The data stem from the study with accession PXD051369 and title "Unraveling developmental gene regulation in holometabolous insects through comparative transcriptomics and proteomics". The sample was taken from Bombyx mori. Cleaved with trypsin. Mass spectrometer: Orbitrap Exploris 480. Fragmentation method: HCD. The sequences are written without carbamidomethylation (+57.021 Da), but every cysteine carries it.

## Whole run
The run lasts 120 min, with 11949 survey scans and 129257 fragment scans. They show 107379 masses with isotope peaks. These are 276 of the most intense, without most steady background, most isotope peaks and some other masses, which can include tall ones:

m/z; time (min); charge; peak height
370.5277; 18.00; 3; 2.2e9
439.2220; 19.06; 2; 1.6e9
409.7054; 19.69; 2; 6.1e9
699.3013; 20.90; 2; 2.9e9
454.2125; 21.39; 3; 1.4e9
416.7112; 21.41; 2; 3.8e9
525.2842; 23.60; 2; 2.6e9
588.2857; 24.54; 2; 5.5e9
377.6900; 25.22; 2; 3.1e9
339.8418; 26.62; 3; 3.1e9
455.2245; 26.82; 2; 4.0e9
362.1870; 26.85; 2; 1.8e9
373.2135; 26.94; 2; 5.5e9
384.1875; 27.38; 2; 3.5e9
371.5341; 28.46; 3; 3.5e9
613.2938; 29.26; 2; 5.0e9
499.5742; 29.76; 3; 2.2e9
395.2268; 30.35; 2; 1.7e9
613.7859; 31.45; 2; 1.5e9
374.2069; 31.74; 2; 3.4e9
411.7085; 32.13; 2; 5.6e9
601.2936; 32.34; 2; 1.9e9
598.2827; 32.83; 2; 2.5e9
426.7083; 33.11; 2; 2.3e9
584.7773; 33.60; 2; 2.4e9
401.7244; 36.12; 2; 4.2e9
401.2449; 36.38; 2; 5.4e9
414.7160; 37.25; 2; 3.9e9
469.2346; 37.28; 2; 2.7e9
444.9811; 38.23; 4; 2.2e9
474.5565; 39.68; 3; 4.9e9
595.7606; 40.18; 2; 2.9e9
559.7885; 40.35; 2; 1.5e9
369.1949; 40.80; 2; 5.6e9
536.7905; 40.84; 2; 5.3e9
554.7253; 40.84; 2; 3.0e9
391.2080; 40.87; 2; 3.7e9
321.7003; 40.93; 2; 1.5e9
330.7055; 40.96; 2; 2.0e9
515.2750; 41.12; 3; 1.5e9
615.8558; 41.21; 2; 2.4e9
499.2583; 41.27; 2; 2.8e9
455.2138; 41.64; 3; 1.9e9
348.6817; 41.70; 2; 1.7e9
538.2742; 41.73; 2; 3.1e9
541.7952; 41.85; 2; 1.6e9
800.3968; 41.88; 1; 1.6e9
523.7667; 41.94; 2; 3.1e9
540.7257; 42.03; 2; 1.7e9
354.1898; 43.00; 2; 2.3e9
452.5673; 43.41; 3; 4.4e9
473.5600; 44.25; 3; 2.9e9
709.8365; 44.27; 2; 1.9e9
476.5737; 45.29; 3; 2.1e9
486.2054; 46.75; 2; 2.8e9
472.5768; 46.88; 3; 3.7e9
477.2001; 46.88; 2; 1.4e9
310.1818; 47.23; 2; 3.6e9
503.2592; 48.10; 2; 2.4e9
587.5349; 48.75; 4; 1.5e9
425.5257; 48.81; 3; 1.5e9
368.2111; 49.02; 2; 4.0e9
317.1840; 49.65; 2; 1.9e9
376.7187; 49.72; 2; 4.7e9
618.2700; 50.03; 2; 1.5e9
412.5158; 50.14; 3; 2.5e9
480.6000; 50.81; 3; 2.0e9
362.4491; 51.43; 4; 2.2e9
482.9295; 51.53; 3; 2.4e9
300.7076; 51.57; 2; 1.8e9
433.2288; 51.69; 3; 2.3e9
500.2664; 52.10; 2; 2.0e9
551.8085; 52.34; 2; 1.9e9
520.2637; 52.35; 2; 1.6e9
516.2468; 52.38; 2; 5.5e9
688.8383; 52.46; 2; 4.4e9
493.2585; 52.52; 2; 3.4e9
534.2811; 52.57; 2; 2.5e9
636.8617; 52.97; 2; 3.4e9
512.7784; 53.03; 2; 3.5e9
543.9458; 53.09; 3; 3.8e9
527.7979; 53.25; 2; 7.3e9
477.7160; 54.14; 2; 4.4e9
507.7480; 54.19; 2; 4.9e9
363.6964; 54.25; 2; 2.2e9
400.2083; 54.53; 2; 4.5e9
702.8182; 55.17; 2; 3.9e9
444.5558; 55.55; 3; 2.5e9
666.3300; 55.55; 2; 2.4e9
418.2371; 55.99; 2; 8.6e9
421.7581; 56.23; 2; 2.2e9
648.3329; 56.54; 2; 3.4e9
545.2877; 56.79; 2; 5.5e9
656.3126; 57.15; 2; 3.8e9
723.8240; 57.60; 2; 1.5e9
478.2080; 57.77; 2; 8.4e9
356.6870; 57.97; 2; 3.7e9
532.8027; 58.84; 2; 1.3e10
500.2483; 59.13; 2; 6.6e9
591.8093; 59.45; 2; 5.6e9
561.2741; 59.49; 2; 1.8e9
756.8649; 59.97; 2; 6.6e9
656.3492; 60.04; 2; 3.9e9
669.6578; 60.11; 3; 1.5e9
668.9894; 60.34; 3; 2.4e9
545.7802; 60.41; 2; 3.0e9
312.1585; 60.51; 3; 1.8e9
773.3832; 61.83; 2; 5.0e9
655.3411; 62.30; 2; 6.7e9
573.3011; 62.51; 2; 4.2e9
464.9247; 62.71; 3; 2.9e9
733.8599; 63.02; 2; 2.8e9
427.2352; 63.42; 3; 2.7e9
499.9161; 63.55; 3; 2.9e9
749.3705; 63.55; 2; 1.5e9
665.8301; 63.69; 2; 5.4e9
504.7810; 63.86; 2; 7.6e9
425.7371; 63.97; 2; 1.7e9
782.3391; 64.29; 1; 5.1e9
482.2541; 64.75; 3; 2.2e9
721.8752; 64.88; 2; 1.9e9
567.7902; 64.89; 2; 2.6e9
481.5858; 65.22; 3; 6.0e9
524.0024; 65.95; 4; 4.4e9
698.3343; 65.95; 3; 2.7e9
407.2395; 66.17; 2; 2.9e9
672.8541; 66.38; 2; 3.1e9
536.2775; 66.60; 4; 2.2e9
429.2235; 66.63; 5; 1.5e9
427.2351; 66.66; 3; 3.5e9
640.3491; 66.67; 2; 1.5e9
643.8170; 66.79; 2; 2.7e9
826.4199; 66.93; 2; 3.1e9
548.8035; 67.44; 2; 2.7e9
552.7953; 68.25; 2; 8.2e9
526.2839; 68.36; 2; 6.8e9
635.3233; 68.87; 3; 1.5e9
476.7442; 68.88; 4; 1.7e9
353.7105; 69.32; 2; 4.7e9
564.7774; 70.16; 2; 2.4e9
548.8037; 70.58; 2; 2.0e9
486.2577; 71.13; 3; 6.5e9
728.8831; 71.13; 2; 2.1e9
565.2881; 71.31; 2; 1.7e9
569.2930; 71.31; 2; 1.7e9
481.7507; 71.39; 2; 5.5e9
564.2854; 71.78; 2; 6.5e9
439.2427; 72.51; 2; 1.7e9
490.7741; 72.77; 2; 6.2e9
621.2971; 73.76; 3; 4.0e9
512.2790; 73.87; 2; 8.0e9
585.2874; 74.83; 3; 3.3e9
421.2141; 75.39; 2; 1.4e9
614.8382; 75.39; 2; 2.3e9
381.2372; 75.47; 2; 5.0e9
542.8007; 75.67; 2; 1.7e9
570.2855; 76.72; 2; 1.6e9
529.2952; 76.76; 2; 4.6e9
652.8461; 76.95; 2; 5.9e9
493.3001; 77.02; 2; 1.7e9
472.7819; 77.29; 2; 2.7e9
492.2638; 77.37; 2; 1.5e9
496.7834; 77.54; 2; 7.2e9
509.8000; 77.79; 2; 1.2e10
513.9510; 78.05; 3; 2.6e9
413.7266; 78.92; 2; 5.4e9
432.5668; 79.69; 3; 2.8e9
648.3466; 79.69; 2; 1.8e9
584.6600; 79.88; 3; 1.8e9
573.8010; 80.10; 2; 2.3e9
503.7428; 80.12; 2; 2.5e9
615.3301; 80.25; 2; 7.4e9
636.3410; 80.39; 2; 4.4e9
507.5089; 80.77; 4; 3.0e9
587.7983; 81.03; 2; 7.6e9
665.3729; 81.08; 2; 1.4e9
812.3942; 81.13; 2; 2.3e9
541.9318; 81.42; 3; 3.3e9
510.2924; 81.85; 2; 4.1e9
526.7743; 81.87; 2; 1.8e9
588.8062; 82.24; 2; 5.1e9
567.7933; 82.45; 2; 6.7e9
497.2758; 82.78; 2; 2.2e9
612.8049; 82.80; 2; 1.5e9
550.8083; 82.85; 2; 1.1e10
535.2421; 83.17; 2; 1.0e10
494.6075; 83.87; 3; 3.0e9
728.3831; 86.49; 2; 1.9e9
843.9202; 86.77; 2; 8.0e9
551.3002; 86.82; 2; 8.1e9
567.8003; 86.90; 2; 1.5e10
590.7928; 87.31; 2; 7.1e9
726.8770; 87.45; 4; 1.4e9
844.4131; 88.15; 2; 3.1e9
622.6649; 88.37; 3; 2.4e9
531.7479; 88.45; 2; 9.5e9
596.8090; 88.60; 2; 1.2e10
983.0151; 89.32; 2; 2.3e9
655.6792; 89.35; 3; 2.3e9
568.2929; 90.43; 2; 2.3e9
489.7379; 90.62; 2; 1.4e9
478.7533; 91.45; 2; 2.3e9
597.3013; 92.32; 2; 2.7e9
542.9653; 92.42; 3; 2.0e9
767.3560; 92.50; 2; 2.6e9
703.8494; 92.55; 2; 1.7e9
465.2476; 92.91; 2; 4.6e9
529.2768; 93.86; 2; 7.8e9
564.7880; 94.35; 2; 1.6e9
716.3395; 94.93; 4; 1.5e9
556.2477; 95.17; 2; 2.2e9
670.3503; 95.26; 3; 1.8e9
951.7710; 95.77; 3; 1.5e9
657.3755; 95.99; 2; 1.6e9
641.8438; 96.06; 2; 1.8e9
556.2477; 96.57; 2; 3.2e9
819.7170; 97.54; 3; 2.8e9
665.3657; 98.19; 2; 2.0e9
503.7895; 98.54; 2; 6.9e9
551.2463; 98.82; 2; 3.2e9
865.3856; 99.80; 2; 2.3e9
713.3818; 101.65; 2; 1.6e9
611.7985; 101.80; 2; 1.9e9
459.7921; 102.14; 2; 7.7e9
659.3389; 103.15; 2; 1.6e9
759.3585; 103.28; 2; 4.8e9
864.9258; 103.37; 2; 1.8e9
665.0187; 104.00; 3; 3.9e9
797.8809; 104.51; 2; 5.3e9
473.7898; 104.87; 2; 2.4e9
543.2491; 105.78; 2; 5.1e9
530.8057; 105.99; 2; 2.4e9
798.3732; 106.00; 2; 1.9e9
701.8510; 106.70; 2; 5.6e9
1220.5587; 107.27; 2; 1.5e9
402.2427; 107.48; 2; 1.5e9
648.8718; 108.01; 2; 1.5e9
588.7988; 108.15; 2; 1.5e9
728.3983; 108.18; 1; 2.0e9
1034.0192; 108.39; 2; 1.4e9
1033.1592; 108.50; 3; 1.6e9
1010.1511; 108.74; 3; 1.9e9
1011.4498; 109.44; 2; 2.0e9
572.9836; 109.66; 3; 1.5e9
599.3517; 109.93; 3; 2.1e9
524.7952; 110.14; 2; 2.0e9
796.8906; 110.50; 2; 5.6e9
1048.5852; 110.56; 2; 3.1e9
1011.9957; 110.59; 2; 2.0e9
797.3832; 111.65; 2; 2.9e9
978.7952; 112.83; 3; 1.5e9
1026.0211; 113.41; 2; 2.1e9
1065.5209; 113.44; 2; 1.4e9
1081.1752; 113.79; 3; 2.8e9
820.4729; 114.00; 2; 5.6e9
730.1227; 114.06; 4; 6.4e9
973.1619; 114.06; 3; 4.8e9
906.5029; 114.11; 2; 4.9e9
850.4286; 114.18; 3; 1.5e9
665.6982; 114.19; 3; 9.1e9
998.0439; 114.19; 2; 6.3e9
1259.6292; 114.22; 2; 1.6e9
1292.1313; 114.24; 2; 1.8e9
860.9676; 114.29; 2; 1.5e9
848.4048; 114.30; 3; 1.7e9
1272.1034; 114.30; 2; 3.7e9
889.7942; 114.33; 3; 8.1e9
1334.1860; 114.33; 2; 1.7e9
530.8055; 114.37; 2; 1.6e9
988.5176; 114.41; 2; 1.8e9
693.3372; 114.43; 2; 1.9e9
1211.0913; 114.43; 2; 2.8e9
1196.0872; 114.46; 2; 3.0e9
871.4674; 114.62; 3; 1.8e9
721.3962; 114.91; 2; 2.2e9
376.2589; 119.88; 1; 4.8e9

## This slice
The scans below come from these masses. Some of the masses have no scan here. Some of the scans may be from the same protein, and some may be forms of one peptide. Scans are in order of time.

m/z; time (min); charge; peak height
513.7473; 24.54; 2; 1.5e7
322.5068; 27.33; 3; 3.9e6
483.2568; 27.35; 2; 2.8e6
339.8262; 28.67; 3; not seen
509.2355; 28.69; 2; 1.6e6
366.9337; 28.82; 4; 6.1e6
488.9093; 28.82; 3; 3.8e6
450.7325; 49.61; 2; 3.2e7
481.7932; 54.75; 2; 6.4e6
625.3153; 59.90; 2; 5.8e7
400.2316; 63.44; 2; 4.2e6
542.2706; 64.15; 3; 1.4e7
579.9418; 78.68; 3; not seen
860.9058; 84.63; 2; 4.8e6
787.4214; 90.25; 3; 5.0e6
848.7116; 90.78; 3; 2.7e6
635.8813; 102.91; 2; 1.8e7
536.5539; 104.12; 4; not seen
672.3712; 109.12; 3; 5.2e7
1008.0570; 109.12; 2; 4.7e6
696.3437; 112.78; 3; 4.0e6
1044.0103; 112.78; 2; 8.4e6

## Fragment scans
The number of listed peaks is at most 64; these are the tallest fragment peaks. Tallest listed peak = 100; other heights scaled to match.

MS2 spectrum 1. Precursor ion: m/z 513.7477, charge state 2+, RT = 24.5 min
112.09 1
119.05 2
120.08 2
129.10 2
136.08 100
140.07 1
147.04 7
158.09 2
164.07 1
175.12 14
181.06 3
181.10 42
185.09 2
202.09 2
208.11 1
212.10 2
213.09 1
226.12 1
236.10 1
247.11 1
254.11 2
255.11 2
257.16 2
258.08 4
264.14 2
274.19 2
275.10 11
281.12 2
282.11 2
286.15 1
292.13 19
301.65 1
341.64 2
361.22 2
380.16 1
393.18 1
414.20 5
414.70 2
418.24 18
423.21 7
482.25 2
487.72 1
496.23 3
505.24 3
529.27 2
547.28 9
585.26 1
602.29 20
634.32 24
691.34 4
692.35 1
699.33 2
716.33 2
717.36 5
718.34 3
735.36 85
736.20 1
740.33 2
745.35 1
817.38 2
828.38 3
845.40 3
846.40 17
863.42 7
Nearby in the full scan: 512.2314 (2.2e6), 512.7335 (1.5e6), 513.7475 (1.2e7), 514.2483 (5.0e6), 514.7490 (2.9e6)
Ions assigned:
imm R-NH3 112.09
imm Y 136.08
y1-NH3 158.09
y1 175.12
y2-NH3 257.16
a2 264.14
y2 274.19
b2-NH3 275.10
b2 292.13
y3 361.22
y4 418.24
y8-H2O++ 423.21
y5-H2O 529.27
y5 547.28
y6 634.32
y7-H2O 717.36
y7-NH3 718.34
y7 735.36
y8-H2O 845.40
y8-NH3 846.40
y8 863.42
Possible sequences: {"YQTSEGSVR": "99%"}
Source protein: Histone acetyltransferase type B catalytic subunit (A0A8R2AKD3)

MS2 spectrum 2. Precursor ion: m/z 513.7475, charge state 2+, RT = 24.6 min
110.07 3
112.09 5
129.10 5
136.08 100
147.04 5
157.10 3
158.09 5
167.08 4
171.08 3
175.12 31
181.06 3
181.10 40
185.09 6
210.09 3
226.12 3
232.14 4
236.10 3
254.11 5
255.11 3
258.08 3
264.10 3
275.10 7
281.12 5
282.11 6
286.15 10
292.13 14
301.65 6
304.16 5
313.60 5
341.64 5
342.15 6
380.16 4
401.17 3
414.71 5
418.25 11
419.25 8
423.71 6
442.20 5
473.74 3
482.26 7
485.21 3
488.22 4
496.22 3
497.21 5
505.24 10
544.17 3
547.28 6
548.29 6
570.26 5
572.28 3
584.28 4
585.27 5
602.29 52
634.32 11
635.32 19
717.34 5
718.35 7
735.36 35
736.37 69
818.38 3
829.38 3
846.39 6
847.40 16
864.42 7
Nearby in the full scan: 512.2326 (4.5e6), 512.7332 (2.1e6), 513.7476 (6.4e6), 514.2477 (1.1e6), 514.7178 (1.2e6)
Same precursor as scan 1 and at about the same time. Recurring here: that scan's b2, y1, y5, y6 and y7.
Ions assigned:
imm R-NH3 112.09
imm Y 136.08
y1-NH3 158.09
y1 175.12
b2-NH3 275.10
b2 292.13
prec-NH3++ 505.24
y5 547.28
y6 634.32
y7 735.36
y8-NH3 846.39
Possible sequences: {"YQTSEGSVR": "95%"}
Source protein: Histone acetyltransferase type B catalytic subunit (A0A8R2AKD3)

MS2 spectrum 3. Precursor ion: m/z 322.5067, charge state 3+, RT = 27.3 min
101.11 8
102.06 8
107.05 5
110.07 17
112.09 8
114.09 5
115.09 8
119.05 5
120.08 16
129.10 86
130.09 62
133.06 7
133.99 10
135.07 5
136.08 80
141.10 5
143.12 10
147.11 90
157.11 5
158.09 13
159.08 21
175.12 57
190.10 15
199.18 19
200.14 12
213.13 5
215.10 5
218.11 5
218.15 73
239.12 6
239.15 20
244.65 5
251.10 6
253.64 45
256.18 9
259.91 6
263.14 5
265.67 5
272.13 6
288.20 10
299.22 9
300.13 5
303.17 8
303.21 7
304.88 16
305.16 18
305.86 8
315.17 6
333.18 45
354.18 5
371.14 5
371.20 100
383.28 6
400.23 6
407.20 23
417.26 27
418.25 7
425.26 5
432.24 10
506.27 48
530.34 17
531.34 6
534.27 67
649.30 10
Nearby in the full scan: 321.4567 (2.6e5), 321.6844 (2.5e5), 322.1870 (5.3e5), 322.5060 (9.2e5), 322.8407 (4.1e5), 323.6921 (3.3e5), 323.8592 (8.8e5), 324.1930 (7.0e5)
Ions assigned:
imm K 101.11
imm R-NH3 112.09
b2-NH3++ 120.08
y1-H2O 129.10
y1-NH3 130.09
imm Y 136.08
y1 147.11
y2-H2O 200.14
VD internal 215.10
y2 218.15
b2-NH3 239.15
b2 256.18
YV internal 263.14
RD internal 272.13
y3-H2O 315.17
y3 333.18
b3-NH3 354.18
b3 371.20
y4 432.24
a4 506.27
b4 534.27
Possible sequences: {"VRDYVDAK": "99%"}
Source protein: Histone acetyltransferase type B catalytic subunit (A0A8R2AKD3)

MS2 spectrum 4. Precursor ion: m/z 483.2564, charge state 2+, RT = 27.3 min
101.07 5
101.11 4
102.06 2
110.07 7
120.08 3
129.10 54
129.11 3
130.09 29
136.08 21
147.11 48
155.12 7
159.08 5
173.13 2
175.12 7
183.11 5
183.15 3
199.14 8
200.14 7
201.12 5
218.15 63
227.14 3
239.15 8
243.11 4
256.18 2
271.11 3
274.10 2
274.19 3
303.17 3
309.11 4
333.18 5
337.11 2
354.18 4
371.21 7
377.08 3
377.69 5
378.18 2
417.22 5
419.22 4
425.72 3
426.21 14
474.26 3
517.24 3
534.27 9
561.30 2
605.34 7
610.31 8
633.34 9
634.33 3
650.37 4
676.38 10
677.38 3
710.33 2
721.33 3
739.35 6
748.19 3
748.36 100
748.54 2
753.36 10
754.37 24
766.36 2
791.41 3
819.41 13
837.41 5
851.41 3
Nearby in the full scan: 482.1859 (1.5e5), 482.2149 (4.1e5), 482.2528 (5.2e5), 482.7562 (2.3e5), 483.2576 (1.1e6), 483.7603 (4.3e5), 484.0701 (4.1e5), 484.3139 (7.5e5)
Same neutral mass as scan 3, at another charge and at about the same time. Recurring here: scan 3's b2, b3, b4, y1, y2 and y3.
Ions assigned:
imm K 101.11
y1-H2O 129.10
imm R 129.11
y1-NH3 130.09
imm Y 136.08
y1 147.11
y2-H2O 200.14
y2-NH3 201.12
y2 218.15
b2-NH3 239.15
b2 256.18
y3 333.18
b3-NH3 354.18
b3 371.21
prec-H2O++ 474.26
b4-NH3 517.24
b4 534.27
a5 605.34
b5 633.34
y6 710.33
b6 748.36
a7 791.41
b7 819.41
Possible sequences: {"VRDYVDAK": "99%"}
Source protein: Histone acetyltransferase type B catalytic subunit (A0A8R2AKD3)

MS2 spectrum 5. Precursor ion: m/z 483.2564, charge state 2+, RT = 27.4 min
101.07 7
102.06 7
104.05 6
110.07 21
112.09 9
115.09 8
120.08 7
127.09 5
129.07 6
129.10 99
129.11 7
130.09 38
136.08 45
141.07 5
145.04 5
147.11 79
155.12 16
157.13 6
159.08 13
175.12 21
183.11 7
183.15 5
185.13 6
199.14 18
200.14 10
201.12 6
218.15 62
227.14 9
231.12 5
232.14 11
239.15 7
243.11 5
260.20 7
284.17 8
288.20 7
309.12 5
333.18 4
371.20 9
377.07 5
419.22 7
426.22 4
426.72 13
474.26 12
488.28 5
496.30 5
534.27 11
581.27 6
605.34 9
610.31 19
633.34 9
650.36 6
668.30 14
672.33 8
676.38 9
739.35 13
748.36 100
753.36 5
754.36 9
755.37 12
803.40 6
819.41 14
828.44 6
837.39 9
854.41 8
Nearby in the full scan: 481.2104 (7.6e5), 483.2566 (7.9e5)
The same precursor as scan 4 and at about the same time. Shared peaks include that scan's b3, b4, b5, b6, b7, y1, y2 and y3.
Ions assigned:
imm R-NH3 112.09
y1-H2O 129.10
imm R 129.11
y1-NH3 130.09
imm Y 136.08
y1 147.11
y2-H2O 200.14
y2-NH3 201.12
y2 218.15
b2-NH3 239.15
y3 333.18
b3 371.20
prec-H2O++ 474.26
b4 534.27
a5 605.34
b5 633.34
b6 748.36
b7 819.41
Possible sequences: {"VRDYVDAK": "98%"}
Source protein: Histone acetyltransferase type B catalytic subunit (A0A8R2AKD3)

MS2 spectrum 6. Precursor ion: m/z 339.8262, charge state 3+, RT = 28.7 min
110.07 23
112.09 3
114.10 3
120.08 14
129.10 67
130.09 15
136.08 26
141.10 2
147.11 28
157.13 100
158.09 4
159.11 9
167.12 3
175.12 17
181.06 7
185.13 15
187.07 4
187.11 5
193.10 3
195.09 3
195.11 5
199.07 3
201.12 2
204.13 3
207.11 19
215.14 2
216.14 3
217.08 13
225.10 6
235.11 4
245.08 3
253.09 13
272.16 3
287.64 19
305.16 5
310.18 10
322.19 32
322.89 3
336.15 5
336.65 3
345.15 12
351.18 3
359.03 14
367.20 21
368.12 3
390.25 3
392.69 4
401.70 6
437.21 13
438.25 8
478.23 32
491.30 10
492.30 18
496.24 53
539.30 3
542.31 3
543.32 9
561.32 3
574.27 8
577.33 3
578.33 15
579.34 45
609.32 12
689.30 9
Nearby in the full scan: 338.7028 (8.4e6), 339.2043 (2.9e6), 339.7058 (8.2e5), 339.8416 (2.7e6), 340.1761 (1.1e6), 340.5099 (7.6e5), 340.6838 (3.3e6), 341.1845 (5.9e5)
Ions assigned:
imm H 110.07
imm F 120.08
y1-H2O 129.10
y1-NH3 130.09
y1 147.11
y2-NH3 187.11
y2 204.13
a2 217.08
b2 245.08
y4 438.25
y5 539.30
Possible sequences: {"DESFTPHGK": "90%"}
Source protein: Histone acetyltransferase type B catalytic subunit (A0A8R2AKD3)

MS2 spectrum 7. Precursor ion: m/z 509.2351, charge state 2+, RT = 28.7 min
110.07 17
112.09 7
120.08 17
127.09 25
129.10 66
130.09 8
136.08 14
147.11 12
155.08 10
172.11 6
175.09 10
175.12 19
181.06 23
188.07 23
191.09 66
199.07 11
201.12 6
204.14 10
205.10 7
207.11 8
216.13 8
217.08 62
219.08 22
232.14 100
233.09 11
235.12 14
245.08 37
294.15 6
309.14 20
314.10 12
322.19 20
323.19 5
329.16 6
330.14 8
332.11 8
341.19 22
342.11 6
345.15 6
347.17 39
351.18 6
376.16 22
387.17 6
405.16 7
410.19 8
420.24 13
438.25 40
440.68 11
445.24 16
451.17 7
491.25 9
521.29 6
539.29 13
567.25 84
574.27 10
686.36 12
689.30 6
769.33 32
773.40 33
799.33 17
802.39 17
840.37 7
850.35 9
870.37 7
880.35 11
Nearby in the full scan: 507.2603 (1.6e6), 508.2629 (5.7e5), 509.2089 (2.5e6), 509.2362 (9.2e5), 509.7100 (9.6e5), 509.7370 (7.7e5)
The same neutral mass as scan 6, in a different charge state and at about the same time. Shared peaks include that scan's b2, y1, y2, y4 and y5.
Ions assigned:
imm H 110.07
imm F 120.08
y1-H2O 129.10
y1-NH3 130.09
y1 147.11
y2 204.14
a2 217.08
b2 245.08
b3-H2O 314.10
b3 332.11
y3 341.19
y4-H2O 420.24
y4 438.25
y5-H2O 521.29
y5 539.29
y6 686.36
y7 773.40
Possible sequences: {"DESFTPHGK": "99%"}
Source protein: Histone acetyltransferase type B catalytic subunit (A0A8R2AKD3)

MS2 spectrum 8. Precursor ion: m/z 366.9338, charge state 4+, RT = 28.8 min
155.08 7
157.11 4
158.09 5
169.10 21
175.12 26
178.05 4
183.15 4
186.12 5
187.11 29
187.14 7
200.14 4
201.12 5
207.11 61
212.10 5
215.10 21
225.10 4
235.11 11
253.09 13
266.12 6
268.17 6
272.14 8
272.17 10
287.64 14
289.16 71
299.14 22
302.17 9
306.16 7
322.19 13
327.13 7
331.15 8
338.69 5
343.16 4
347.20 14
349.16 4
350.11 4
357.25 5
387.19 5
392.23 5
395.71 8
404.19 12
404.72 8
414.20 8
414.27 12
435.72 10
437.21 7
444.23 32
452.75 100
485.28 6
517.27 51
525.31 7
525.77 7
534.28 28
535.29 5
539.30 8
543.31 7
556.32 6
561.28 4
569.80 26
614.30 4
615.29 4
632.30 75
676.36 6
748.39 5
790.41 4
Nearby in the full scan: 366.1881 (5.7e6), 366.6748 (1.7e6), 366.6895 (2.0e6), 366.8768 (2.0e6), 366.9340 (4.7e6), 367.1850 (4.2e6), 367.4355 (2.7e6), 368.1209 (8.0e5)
Ions assigned:
y1-H2O 157.11
y1-NH3 158.09
y1 175.12
y2 272.17
a2 299.14
y7+++ 302.17
b2 327.13
y5-NH3++ 338.69
y5++ 347.20
PNH internal 349.16
y6-NH3++ 395.71
y7-NH3++ 444.23
y7++ 452.75
y8-NH3++ 525.77
y8++ 534.28
y4-NH3 539.30
y9-NH3++ 561.28
y9++ 569.80
y5-NH3 676.36
y6-NH3 790.41
Possible sequences: {"YYAYPNHQRPR": "99%"}
Source protein: Histone acetyltransferase type B catalytic subunit (A0A8R2AKD3)

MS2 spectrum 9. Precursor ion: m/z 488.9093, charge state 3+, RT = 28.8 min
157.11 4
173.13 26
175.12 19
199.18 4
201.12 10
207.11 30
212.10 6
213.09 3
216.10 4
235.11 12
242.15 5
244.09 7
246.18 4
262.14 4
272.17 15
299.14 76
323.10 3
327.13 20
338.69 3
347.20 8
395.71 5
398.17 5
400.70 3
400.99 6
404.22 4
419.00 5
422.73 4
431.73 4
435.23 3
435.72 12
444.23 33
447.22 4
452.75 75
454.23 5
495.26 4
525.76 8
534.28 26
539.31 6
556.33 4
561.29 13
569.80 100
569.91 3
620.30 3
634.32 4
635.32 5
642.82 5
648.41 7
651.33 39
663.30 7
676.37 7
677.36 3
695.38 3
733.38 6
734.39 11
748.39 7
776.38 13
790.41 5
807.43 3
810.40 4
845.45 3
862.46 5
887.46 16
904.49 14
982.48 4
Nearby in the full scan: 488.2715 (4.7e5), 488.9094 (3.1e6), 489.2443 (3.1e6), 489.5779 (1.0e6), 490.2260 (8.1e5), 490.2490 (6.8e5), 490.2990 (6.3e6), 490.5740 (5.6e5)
Same neutral mass as scan 8, at another charge and at about the same time. The peaks in common include that scan's b2, y1, y2, y5++, y7++, y8++ and y9++.
Ions assigned:
y1-H2O 157.11
y1 175.12
YA-CO internal 207.11
PN internal 212.10
YA internal 235.11
y2 272.17
a2 299.14
b2 327.13
y5-NH3++ 338.69
y5++ 347.20
y6-NH3++ 395.71
b3 398.17
y6++ 404.22
y7-NH3++ 444.23
y7++ 452.75
y8-NH3++ 525.76
y8++ 534.28
y4-NH3 539.31
y4 556.33
y9-NH3++ 561.29
y9++ 569.80
y10-NH3++ 642.82
y10++ 651.33
y5-NH3 676.37
y6-NH3 790.41
y6 807.43
y7-NH3 887.46
y7 904.49
Possible sequences: {"YYAYPNHQRPR": "99%"}
Source protein: Histone acetyltransferase type B catalytic subunit (A0A8R2AKD3)

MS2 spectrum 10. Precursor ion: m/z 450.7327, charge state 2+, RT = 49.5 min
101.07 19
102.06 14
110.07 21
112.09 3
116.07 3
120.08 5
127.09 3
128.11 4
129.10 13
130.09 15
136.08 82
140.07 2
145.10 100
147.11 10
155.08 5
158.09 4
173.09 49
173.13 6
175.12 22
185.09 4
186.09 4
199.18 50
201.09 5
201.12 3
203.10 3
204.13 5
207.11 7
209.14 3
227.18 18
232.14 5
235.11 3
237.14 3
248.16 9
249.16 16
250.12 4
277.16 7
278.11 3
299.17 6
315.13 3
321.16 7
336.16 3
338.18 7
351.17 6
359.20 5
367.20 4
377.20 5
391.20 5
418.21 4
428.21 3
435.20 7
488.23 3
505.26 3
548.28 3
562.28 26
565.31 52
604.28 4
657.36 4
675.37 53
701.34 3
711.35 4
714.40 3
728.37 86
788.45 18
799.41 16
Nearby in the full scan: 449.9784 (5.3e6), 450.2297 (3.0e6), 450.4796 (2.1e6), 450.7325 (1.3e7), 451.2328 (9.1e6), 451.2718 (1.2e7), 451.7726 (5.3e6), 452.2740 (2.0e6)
Ions assigned:
imm R-NH3 112.09
imm Y 136.08
a2 145.10
b2-H2O 155.08
y1-NH3 158.09
b2 173.09
y1 175.12
YL-CO internal 249.16
NY-CO internal 250.12
YL internal 277.16
NY internal 278.11
y2-NH3 321.16
b3 336.16
y2 338.18
YLN internal 391.20
y3-NH3 435.20
y4-NH3 548.28
y4 565.31
y5-NH3 711.35
y5 728.37
y6 799.41
Possible sequences: {"TAYLNYR": "99%"}
Source protein: Histone acetyltransferase type B catalytic subunit (A0A8R2AKD3)

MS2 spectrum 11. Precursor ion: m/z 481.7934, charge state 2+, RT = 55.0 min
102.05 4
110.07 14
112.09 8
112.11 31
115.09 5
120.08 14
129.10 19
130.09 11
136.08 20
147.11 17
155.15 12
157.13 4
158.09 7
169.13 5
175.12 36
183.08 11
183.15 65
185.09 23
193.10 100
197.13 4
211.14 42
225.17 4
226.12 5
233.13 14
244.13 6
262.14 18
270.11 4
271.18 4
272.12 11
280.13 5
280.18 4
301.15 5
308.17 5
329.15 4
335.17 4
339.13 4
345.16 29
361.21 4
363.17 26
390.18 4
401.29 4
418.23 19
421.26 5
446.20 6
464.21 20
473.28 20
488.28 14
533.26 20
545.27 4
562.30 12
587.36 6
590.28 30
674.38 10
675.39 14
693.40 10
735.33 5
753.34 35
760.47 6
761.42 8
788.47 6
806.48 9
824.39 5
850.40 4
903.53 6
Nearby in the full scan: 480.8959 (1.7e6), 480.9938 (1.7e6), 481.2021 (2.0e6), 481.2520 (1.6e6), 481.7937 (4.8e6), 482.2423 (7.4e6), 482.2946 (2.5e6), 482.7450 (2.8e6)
Ions assigned:
imm E 102.05
imm R-NH3 112.09
imm Y 136.08
y1-NH3 158.09
y1 175.12
y2-NH3 271.18
y3 401.29
prec-NH3++ 473.28
b4-NH3 545.27
b4 562.30
b5 675.39
y5 693.40
a6 760.47
b6 788.47
y6 806.48
Possible sequences: {"RIYEILR": "99%"}
Source protein: Histone acetyltransferase type B catalytic subunit (A0A8R2AKD3)

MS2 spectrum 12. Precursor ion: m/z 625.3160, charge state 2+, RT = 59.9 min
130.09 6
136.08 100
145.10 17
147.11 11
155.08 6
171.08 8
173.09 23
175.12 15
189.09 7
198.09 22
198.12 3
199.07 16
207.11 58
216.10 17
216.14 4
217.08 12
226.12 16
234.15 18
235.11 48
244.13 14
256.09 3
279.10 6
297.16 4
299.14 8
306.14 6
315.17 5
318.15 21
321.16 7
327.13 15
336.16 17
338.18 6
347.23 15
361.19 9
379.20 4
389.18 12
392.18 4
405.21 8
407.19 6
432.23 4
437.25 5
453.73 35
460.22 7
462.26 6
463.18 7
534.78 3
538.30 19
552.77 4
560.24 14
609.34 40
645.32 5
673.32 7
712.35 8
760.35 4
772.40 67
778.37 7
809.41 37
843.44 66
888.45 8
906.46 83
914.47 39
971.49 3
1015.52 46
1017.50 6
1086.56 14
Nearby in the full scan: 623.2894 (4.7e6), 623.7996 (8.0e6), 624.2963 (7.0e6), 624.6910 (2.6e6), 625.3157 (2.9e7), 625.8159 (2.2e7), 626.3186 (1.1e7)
Ions assigned:
imm Y 136.08
AT-CO internal 145.10
AT-H2O internal 155.08
AT internal 173.09
y1 175.12
a2 207.11
ATA-H2O internal 226.12
b2 235.11
ATA internal 244.13
AAY internal 306.14
ATAA internal 315.17
b3-H2O 318.15
y2-NH3 321.16
b3 336.16
y2 338.18
a4 379.20
b4-H2O 389.18
b4 407.19
y3 437.25
b5-H2O 460.22
y10-H2O++ 534.78
y4 538.30
y5 609.34
y6 772.40
y7 843.44
y8 914.47
y9 1015.52
y10 1086.56
Possible sequences: {"YATAAYATVYR": "99%"}
Source protein: Histone acetyltransferase type B catalytic subunit (A0A8R2AKD3)

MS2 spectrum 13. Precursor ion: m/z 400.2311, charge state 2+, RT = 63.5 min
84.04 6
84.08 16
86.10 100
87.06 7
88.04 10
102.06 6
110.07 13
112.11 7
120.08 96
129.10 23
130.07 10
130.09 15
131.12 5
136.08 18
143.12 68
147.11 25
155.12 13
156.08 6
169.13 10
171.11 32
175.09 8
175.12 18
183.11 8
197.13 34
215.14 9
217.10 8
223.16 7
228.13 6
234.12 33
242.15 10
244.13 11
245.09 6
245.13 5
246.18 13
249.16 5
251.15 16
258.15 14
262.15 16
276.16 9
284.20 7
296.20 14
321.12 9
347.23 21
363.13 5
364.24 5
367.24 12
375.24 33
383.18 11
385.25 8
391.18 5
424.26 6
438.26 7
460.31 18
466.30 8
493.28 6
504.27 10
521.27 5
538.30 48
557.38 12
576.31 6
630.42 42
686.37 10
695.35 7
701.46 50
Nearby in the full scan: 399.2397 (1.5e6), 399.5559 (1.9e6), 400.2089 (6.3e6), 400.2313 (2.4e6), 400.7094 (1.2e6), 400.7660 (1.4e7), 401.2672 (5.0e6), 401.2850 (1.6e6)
Ions assigned:
imm E-H2O 84.04
imm K-NH3 84.08
imm L/I 86.10
imm D 88.04
imm E 102.06
a1 112.11
y1-H2O 129.10
y1-NH3 130.09
y1 147.11
a2 169.13
b2 197.13
y2-H2O 258.15
y2 276.16
b3 296.20
y3 391.18
y4 504.27
Possible sequences: {"[+26.0157]-IGVLDEK": "60%"}
Source protein: Small ribosomal subunit protein uS4 (RpS9, Q5UAN5), if the peptide is right

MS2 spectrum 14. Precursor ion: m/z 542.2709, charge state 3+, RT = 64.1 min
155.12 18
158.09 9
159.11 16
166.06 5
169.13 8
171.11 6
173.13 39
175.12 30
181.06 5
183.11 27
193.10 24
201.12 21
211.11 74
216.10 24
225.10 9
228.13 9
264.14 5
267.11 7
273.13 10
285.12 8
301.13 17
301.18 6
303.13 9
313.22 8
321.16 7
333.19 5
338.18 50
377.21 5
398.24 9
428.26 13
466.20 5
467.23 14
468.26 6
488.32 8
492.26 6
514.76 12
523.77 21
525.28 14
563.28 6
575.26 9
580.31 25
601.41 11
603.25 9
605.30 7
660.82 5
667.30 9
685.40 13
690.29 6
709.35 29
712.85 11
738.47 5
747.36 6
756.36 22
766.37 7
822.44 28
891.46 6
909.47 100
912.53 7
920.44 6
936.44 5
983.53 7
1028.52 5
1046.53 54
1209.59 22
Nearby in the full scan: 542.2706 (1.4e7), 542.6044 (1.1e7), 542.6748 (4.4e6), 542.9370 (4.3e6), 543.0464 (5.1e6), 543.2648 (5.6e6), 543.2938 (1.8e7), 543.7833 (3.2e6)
Ions assigned:
y1-NH3 158.09
a2 173.13
y1 175.12
b2-H2O 183.11
b2 201.12
SQ internal 216.10
HS internal 225.10
YH-CO internal 273.13
SSQ-H2O internal 285.12
YH internal 301.13
SSQ internal 303.13
y2-NH3 321.16
y2 338.18
SSQY internal 466.20
y3 467.23
y8-H2O++ 514.76
y8++ 523.77
y4-NH3 563.28
y4 580.31
y9++ 605.30
y10-NH3++ 660.82
y5 709.35
y11++ 712.85
y12-H2O++ 747.36
y12++ 756.36
y6 822.44
y7-H2O 891.46
y7 909.47
y8-H2O 1028.52
y8 1046.53
y9 1209.59
Possible sequences: {"LSSQYHSLEIEYR": "99%"}
Source protein: Histone acetyltransferase type B catalytic subunit (A0A8R2AKD3)

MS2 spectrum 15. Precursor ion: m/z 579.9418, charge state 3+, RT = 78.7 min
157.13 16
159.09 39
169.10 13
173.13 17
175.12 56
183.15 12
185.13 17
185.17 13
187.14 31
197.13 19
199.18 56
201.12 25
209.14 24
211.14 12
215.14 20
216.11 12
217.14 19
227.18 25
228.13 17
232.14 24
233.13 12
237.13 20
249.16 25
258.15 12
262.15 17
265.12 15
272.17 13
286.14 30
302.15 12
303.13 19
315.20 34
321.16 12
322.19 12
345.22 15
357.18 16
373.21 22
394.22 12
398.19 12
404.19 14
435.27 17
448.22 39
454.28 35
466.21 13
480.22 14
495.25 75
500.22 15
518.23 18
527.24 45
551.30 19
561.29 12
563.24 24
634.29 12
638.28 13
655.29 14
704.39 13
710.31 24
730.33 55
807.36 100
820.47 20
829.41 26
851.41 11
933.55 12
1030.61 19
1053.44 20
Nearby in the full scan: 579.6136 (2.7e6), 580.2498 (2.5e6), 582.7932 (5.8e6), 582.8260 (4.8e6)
Ions assigned:
y1 175.12
b2-CH4SO 197.13
a2 233.13
y2 262.15
LHA internal 322.19
b3 398.19
y7++ 404.19
y4 448.22
y5 563.24
y6 710.31
b6 730.33
y7 807.36
b7 829.41
Possible sequences: {"M[+15.9949]LHAFNVTPFDGESR via the M+1 peak": "80%", "MLH[+15.9949]AFNVTPFDGESR via the M+1 peak": "20%"}
Too few site-determining ions to place the modification firmly.
Source protein: Histone acetyltransferase type B catalytic subunit (A0A8R2AKD3)

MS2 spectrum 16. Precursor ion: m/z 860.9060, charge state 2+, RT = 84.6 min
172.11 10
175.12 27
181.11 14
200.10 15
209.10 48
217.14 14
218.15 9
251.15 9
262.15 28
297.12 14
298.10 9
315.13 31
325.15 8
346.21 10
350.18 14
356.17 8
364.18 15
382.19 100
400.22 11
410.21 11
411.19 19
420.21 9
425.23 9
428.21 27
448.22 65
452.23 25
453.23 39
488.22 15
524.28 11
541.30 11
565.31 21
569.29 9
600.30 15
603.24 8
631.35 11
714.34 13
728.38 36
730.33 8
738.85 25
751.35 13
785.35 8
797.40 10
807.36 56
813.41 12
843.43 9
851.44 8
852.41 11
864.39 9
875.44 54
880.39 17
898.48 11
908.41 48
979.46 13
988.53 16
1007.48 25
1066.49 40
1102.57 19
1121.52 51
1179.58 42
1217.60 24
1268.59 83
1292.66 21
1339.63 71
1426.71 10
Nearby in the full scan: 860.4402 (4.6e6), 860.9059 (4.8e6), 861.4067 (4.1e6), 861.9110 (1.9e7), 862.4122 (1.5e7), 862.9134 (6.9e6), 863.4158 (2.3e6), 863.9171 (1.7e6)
Ions assigned:
y1 175.12
HA-CO internal 181.11
HA internal 209.10
a2 217.14
LH internal 251.15
y2 262.15
HAF internal 356.17
b3-H2O 364.18
b3 382.19
a4 425.23
y4 448.22
b4 453.23
b5 600.30
b6 714.34
b13++ 730.33
y13++ 738.85
y7 807.36
b7 813.41
y8 908.41
y9 1007.48
y10 1121.52
y11 1268.59
y12 1339.63
Possible sequences: {"MLHAFNVTPFDGESR": "99%"}
Source protein: Histone acetyltransferase type B catalytic subunit (A0A8R2AKD3)

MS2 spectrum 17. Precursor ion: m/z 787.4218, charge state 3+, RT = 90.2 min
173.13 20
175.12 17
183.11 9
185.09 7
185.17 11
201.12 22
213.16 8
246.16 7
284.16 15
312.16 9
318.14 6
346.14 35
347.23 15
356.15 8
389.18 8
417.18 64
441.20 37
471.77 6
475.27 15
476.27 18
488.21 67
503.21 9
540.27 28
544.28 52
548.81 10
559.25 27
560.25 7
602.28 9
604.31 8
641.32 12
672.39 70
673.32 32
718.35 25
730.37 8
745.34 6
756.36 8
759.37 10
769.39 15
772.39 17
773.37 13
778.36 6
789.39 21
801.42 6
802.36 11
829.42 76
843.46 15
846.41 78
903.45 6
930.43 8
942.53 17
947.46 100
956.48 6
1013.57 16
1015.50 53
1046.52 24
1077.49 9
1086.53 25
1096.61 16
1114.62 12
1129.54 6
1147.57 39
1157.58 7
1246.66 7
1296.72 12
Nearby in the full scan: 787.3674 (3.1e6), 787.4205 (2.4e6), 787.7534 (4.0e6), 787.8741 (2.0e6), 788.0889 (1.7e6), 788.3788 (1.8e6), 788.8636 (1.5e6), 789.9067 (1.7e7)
Ions assigned:
y1 175.12
a2 185.17
b2 213.16
y2 246.16
PEE internal 356.15
b8++ 471.77
y4 475.27
PEEF internal 503.21
b10-H2O++ 548.81
PEEFV internal 602.28
y5 604.31
PEEFVA internal 673.32
y6 718.35
y7 789.39
b7 843.46
y8 846.41
y9-NH3 930.43
b8 942.53
y9 947.46
b9 1013.57
y10 1046.52
b10-H2O 1096.61
b10 1114.62
y11 1147.57
b12-H2O 1296.72
Possible sequences: {"VLKPEEFVATVTVTGANETQAR": "99%"}
Source protein: Histone acetyltransferase type B catalytic subunit (A0A8R2AKD3)

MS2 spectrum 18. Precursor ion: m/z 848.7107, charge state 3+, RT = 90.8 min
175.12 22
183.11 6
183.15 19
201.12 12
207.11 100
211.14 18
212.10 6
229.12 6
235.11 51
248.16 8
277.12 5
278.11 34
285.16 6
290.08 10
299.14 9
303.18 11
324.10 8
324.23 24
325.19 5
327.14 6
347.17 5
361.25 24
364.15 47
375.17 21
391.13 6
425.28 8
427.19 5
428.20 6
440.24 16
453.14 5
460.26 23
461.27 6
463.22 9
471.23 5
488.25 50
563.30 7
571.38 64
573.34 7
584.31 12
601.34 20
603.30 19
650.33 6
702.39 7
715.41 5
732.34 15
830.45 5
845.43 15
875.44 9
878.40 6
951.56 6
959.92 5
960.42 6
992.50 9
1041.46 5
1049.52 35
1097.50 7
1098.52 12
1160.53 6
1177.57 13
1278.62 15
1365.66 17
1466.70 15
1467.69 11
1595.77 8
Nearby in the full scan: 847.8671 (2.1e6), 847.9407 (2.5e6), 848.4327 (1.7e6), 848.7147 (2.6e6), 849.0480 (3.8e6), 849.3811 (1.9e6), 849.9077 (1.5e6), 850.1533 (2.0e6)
Ions assigned:
y1 175.12
EV-CO internal 201.12
a2 207.11
EV internal 229.12
b2 235.11
FE internal 277.12
CE internal 290.08
YY-CO internal 299.14
y2 303.18
YC internal 324.10
YY internal 327.14
b3 364.15
CET internal 391.13
y3 440.24
YCE internal 453.14
b4 463.22
y4 603.30
y5 732.34
y6 845.43
y15++ 959.92
y7 992.50
y16++ 1041.46
y8 1049.52
y9 1177.57
y10 1278.62
y11 1365.66
y12 1466.70
Possible sequences: {"SFEVYYCETSTQGFLEYHQR": "99%"}
Source protein: Histone acetyltransferase type B catalytic subunit (A0A8R2AKD3)

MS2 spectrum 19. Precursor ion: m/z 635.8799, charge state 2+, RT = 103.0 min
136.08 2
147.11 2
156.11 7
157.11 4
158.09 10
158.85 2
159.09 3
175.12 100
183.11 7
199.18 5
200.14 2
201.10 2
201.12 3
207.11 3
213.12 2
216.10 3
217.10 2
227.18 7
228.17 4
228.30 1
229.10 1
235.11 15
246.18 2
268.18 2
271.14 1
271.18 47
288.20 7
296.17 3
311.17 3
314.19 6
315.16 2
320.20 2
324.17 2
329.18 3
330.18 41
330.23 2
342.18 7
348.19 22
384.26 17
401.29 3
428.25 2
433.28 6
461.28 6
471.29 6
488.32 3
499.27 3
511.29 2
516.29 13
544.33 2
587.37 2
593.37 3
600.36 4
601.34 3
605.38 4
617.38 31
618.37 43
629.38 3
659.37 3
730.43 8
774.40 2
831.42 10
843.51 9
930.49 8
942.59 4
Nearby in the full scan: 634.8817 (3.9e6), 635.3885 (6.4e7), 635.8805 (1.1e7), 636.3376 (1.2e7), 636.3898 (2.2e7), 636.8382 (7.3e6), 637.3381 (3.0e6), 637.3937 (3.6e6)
Ions assigned:
y1-H2O 157.11
y1-NH3 158.09
y1 175.12
b2-H2O 183.11
b2 201.12
b3-H2O 311.17
SQV internal 315.16
b3 329.18
PPF internal 342.18
b4 428.25
y4-NH3 499.27
y4 516.29
y5 629.38
y6 730.43
y7 843.51
y8 942.59
Possible sequences: {"ISQVLTLPPFR": "99%"}
Source protein: Histone acetyltransferase type B catalytic subunit (A0A8R2AKD3)

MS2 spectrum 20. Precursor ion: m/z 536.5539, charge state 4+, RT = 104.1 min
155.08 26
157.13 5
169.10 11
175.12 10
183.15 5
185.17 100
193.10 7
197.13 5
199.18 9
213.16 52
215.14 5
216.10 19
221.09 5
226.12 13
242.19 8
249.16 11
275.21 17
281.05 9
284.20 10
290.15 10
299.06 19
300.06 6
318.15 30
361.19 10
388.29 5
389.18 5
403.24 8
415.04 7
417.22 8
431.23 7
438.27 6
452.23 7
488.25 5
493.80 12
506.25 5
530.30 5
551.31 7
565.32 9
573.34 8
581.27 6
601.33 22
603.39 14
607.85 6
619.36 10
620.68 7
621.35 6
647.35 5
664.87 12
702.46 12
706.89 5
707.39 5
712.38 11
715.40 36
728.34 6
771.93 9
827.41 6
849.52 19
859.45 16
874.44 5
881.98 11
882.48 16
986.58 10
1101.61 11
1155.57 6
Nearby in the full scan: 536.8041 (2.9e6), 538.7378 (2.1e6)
Ions assigned:
PG internal 155.08
AP internal 169.10
a2 185.17
GY-CO internal 193.10
IT-H2O internal 197.13
b2 213.16
IT internal 215.14
TN internal 216.10
GY internal 221.09
APG internal 226.12
LK internal 242.19
y2 275.21
b3 284.20
PGY internal 318.15
y3 388.29
APGY internal 389.18
PGYI internal 431.23
b5 438.27
y8++ 493.80
y9++ 551.31
a6 573.34
b6 601.33
y5 603.39
y10++ 607.85
y16+++ 620.68
y11++ 664.87
y6 702.46
y12-NH3++ 706.89
y12-NH3++ 13C 707.39
b13-H2O++ 712.38
y12++ 715.40
y13++ 771.93
y7 849.52
y15++ 881.98
y15++ 13C 882.48
y8 986.58
y9 1101.61
Possible sequences: {"VIAPGYITNLDHFVSQLKK": "99%"}
Source protein: Histone acetyltransferase type B catalytic subunit (A0A8R2AKD3)

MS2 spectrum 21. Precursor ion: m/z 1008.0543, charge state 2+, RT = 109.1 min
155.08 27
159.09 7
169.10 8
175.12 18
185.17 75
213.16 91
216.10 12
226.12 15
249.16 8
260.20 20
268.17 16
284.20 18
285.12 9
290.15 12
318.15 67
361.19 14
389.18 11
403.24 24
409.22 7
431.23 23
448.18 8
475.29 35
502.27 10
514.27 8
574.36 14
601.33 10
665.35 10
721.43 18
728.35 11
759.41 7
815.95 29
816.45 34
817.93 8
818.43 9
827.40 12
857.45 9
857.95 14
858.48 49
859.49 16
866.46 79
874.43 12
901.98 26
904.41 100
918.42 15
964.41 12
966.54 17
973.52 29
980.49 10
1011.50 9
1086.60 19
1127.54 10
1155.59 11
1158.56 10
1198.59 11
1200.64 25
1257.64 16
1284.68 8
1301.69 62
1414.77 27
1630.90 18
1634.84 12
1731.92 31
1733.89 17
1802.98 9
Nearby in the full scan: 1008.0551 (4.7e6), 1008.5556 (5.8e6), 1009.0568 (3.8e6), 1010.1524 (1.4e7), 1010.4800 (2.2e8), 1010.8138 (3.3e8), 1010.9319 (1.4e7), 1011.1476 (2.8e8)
Relative to scan 20, this peptide measures about 128.09 Da lighter. The peaks in common include that scan's b2, b3 and b6. Moved by the same mass: that scan's y3 to 260.20 (y2 here), y5 to 475.29 (y4 here), y6 to 574.36 (y5 here), y7 to 721.43 (y6 here), y8 to 858.48 (y7 here).
Ions assigned:
PG internal 155.08
AP internal 169.10
a2 185.17
b2 213.16
TN internal 216.10
APG internal 226.12
y2 260.20
b3 284.20
PGY internal 318.15
APGY internal 389.18
PGYI internal 431.23
y4 475.29
y5 574.36
b6 601.33
y6 721.43
y14++ 817.93
y14++ 13C 818.43
y15-H2O++ 857.45
y15-NH3++ 857.95
y7 858.48
y15++ 866.46
y16++ 901.98
y8 973.52
y9 1086.60
y10 1200.64
y11-NH3 1284.68
y11 1301.69
y12 1414.77
y14 1634.84
y15 1731.92
Possible sequences: {"VIAPGYITNLDHFVSQLK": "99%"}
Source protein: Histone acetyltransferase type B catalytic subunit (A0A8R2AKD3)

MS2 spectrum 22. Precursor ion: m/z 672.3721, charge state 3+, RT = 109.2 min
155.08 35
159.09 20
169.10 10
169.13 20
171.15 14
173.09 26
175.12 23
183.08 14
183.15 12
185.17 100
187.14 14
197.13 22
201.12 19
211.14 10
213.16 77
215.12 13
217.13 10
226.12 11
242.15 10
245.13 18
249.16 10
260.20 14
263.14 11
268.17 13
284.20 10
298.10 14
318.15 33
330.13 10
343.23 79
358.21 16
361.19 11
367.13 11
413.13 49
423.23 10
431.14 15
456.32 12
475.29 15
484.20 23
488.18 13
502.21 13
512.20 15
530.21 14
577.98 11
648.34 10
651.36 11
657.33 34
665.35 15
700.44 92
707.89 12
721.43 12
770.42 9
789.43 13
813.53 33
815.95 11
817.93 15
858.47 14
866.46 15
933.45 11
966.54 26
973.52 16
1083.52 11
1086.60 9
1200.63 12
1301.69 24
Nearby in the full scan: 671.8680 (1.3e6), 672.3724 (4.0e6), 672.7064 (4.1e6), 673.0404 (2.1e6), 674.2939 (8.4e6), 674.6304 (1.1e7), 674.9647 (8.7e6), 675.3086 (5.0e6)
Same neutral mass as scan 21, in a different charge state and at about the same time. The peaks in common include scan 21's y6, y7, y8, y9, y10, y11, y14++ and y15++.
Ions assigned:
a2 185.17
b2 213.16
APG internal 226.12
y2 260.20
b3 284.20
PGY internal 318.15
y4 475.29
y15+++ 577.98
y11++ 651.36
y12++ 707.89
y6 721.43
y13++ 789.43
y14++ 817.93
y7 858.47
y15++ 866.46
y8 973.52
y9 1086.60
y10 1200.63
y11 1301.69
Possible sequences: {"VIAPGYITNLDHFVSQLK": "99%"}
Source protein: Histone acetyltransferase type B catalytic subunit (A0A8R2AKD3)

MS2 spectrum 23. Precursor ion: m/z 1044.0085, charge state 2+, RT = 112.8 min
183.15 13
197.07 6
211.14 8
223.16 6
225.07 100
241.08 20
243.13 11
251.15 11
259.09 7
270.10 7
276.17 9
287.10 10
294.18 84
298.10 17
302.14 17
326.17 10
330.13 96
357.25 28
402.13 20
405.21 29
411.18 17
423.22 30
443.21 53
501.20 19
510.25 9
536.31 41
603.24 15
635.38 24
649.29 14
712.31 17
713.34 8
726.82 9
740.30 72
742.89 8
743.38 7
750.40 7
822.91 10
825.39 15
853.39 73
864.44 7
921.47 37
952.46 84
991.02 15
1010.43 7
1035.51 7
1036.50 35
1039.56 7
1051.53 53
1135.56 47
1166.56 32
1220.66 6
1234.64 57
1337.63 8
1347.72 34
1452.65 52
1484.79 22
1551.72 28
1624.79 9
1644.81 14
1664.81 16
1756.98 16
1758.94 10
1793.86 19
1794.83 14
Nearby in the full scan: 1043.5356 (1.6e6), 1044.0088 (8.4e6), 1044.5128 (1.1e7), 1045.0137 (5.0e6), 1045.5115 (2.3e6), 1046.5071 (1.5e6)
Ions assigned:
HL-CO internal 223.16
b2-H2O 241.08
LE internal 243.13
HL internal 251.15
b2 259.09
CH-CO internal 270.10
y2-H2O 276.17
DGN internal 287.10
y2 294.18
CH internal 298.10
a3 302.14
b3 330.13
DGND internal 402.13
y3-H2O 405.21
LCH internal 411.18
y3 423.22
b4 443.21
CHLV internal 510.25
y4 536.31
b5 603.24
y5 635.38
a6 712.31
b13++ 726.82
b6 740.30
y13++ 742.89
y6 750.40
y14++ 822.91
a7 825.39
b7 853.39
y7 864.44
y8 921.47
b8 952.46
y9 1036.50
b9 1051.53
y10 1135.56
b10 1166.56
y11 1234.64
y12 1347.72
b13 1452.65
y13 1484.79
b14 1551.72
y14 1644.81
b15 1664.81
Possible sequences: {"[+42.0106]-TDALCHLVVDGNDVLEFK": "99%"}
Source protein: Histone acetyltransferase type B catalytic subunit (A0A8R2AKD3)

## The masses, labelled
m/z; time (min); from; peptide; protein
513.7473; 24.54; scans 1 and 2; YQTSEGSVR; Histone acetyltransferase type B catalytic subunit (A0A8R2AKD3)
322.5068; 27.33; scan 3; VRDYVDAK; Histone acetyltransferase type B catalytic subunit (A0A8R2AKD3)
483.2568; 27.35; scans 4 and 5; VRDYVDAK; Histone acetyltransferase type B catalytic subunit (A0A8R2AKD3)
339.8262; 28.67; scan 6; DESFTPHGK; Histone acetyltransferase type B catalytic subunit (A0A8R2AKD3)
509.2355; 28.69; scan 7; DESFTPHGK; Histone acetyltransferase type B catalytic subunit (A0A8R2AKD3)
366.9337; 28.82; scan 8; YYAYPNHQRPR; Histone acetyltransferase type B catalytic subunit (A0A8R2AKD3)
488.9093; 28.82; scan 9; YYAYPNHQRPR; Histone acetyltransferase type B catalytic subunit (A0A8R2AKD3)
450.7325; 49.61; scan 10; TAYLNYR; Histone acetyltransferase type B catalytic subunit (A0A8R2AKD3)
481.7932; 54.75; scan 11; RIYEILR; Histone acetyltransferase type B catalytic subunit (A0A8R2AKD3)
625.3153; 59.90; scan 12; YATAAYATVYR; Histone acetyltransferase type B catalytic subunit (A0A8R2AKD3)
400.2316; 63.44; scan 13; [+26.0157]-IGVLDEK (uncertain); RpS9, if the peptide is right
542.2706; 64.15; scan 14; LSSQYHSLEIEYR; Histone acetyltransferase type B catalytic subunit (A0A8R2AKD3)
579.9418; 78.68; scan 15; M[+15.9949]LHAFNVTPFDGESR via the M+1 peak (site uncertain); Histone acetyltransferase type B catalytic subunit (A0A8R2AKD3)
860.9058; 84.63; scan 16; MLHAFNVTPFDGESR; Histone acetyltransferase type B catalytic subunit (A0A8R2AKD3)
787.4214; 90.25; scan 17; VLKPEEFVATVTVTGANETQAR; Histone acetyltransferase type B catalytic subunit (A0A8R2AKD3)
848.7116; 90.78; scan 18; SFEVYYCETSTQGFLEYHQR; Histone acetyltransferase type B catalytic subunit (A0A8R2AKD3)
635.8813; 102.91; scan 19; ISQVLTLPPFR; Histone acetyltransferase type B catalytic subunit (A0A8R2AKD3)
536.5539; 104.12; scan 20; VIAPGYITNLDHFVSQLKK; Histone acetyltransferase type B catalytic subunit (A0A8R2AKD3)
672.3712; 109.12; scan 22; VIAPGYITNLDHFVSQLK; Histone acetyltransferase type B catalytic subunit (A0A8R2AKD3)
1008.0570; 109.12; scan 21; VIAPGYITNLDHFVSQLK; Histone acetyltransferase type B catalytic subunit (A0A8R2AKD3)
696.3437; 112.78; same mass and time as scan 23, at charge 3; [+42.0106]-TDALCHLVVDGNDVLEFK; Histone acetyltransferase type B catalytic subunit (A0A8R2AKD3)
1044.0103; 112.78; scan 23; [+42.0106]-TDALCHLVVDGNDVLEFK; Histone acetyltransferase type B catalytic subunit (A0A8R2AKD3)

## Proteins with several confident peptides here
- Scans 1, 2, 3, 4, 5, 6, 7, 8, 9, 10, 11, 12, 14, 15, 16, 17, 18, 19, 20, 21, 22 and 23: 15 peptides of Histone acetyltransferase type B catalytic subunit (A0A8R2AKD3). These scans cover residues 2-19, 98-160, 191-232, 269-276, 314-320, 330-336 and 360-394 of its 403 residues.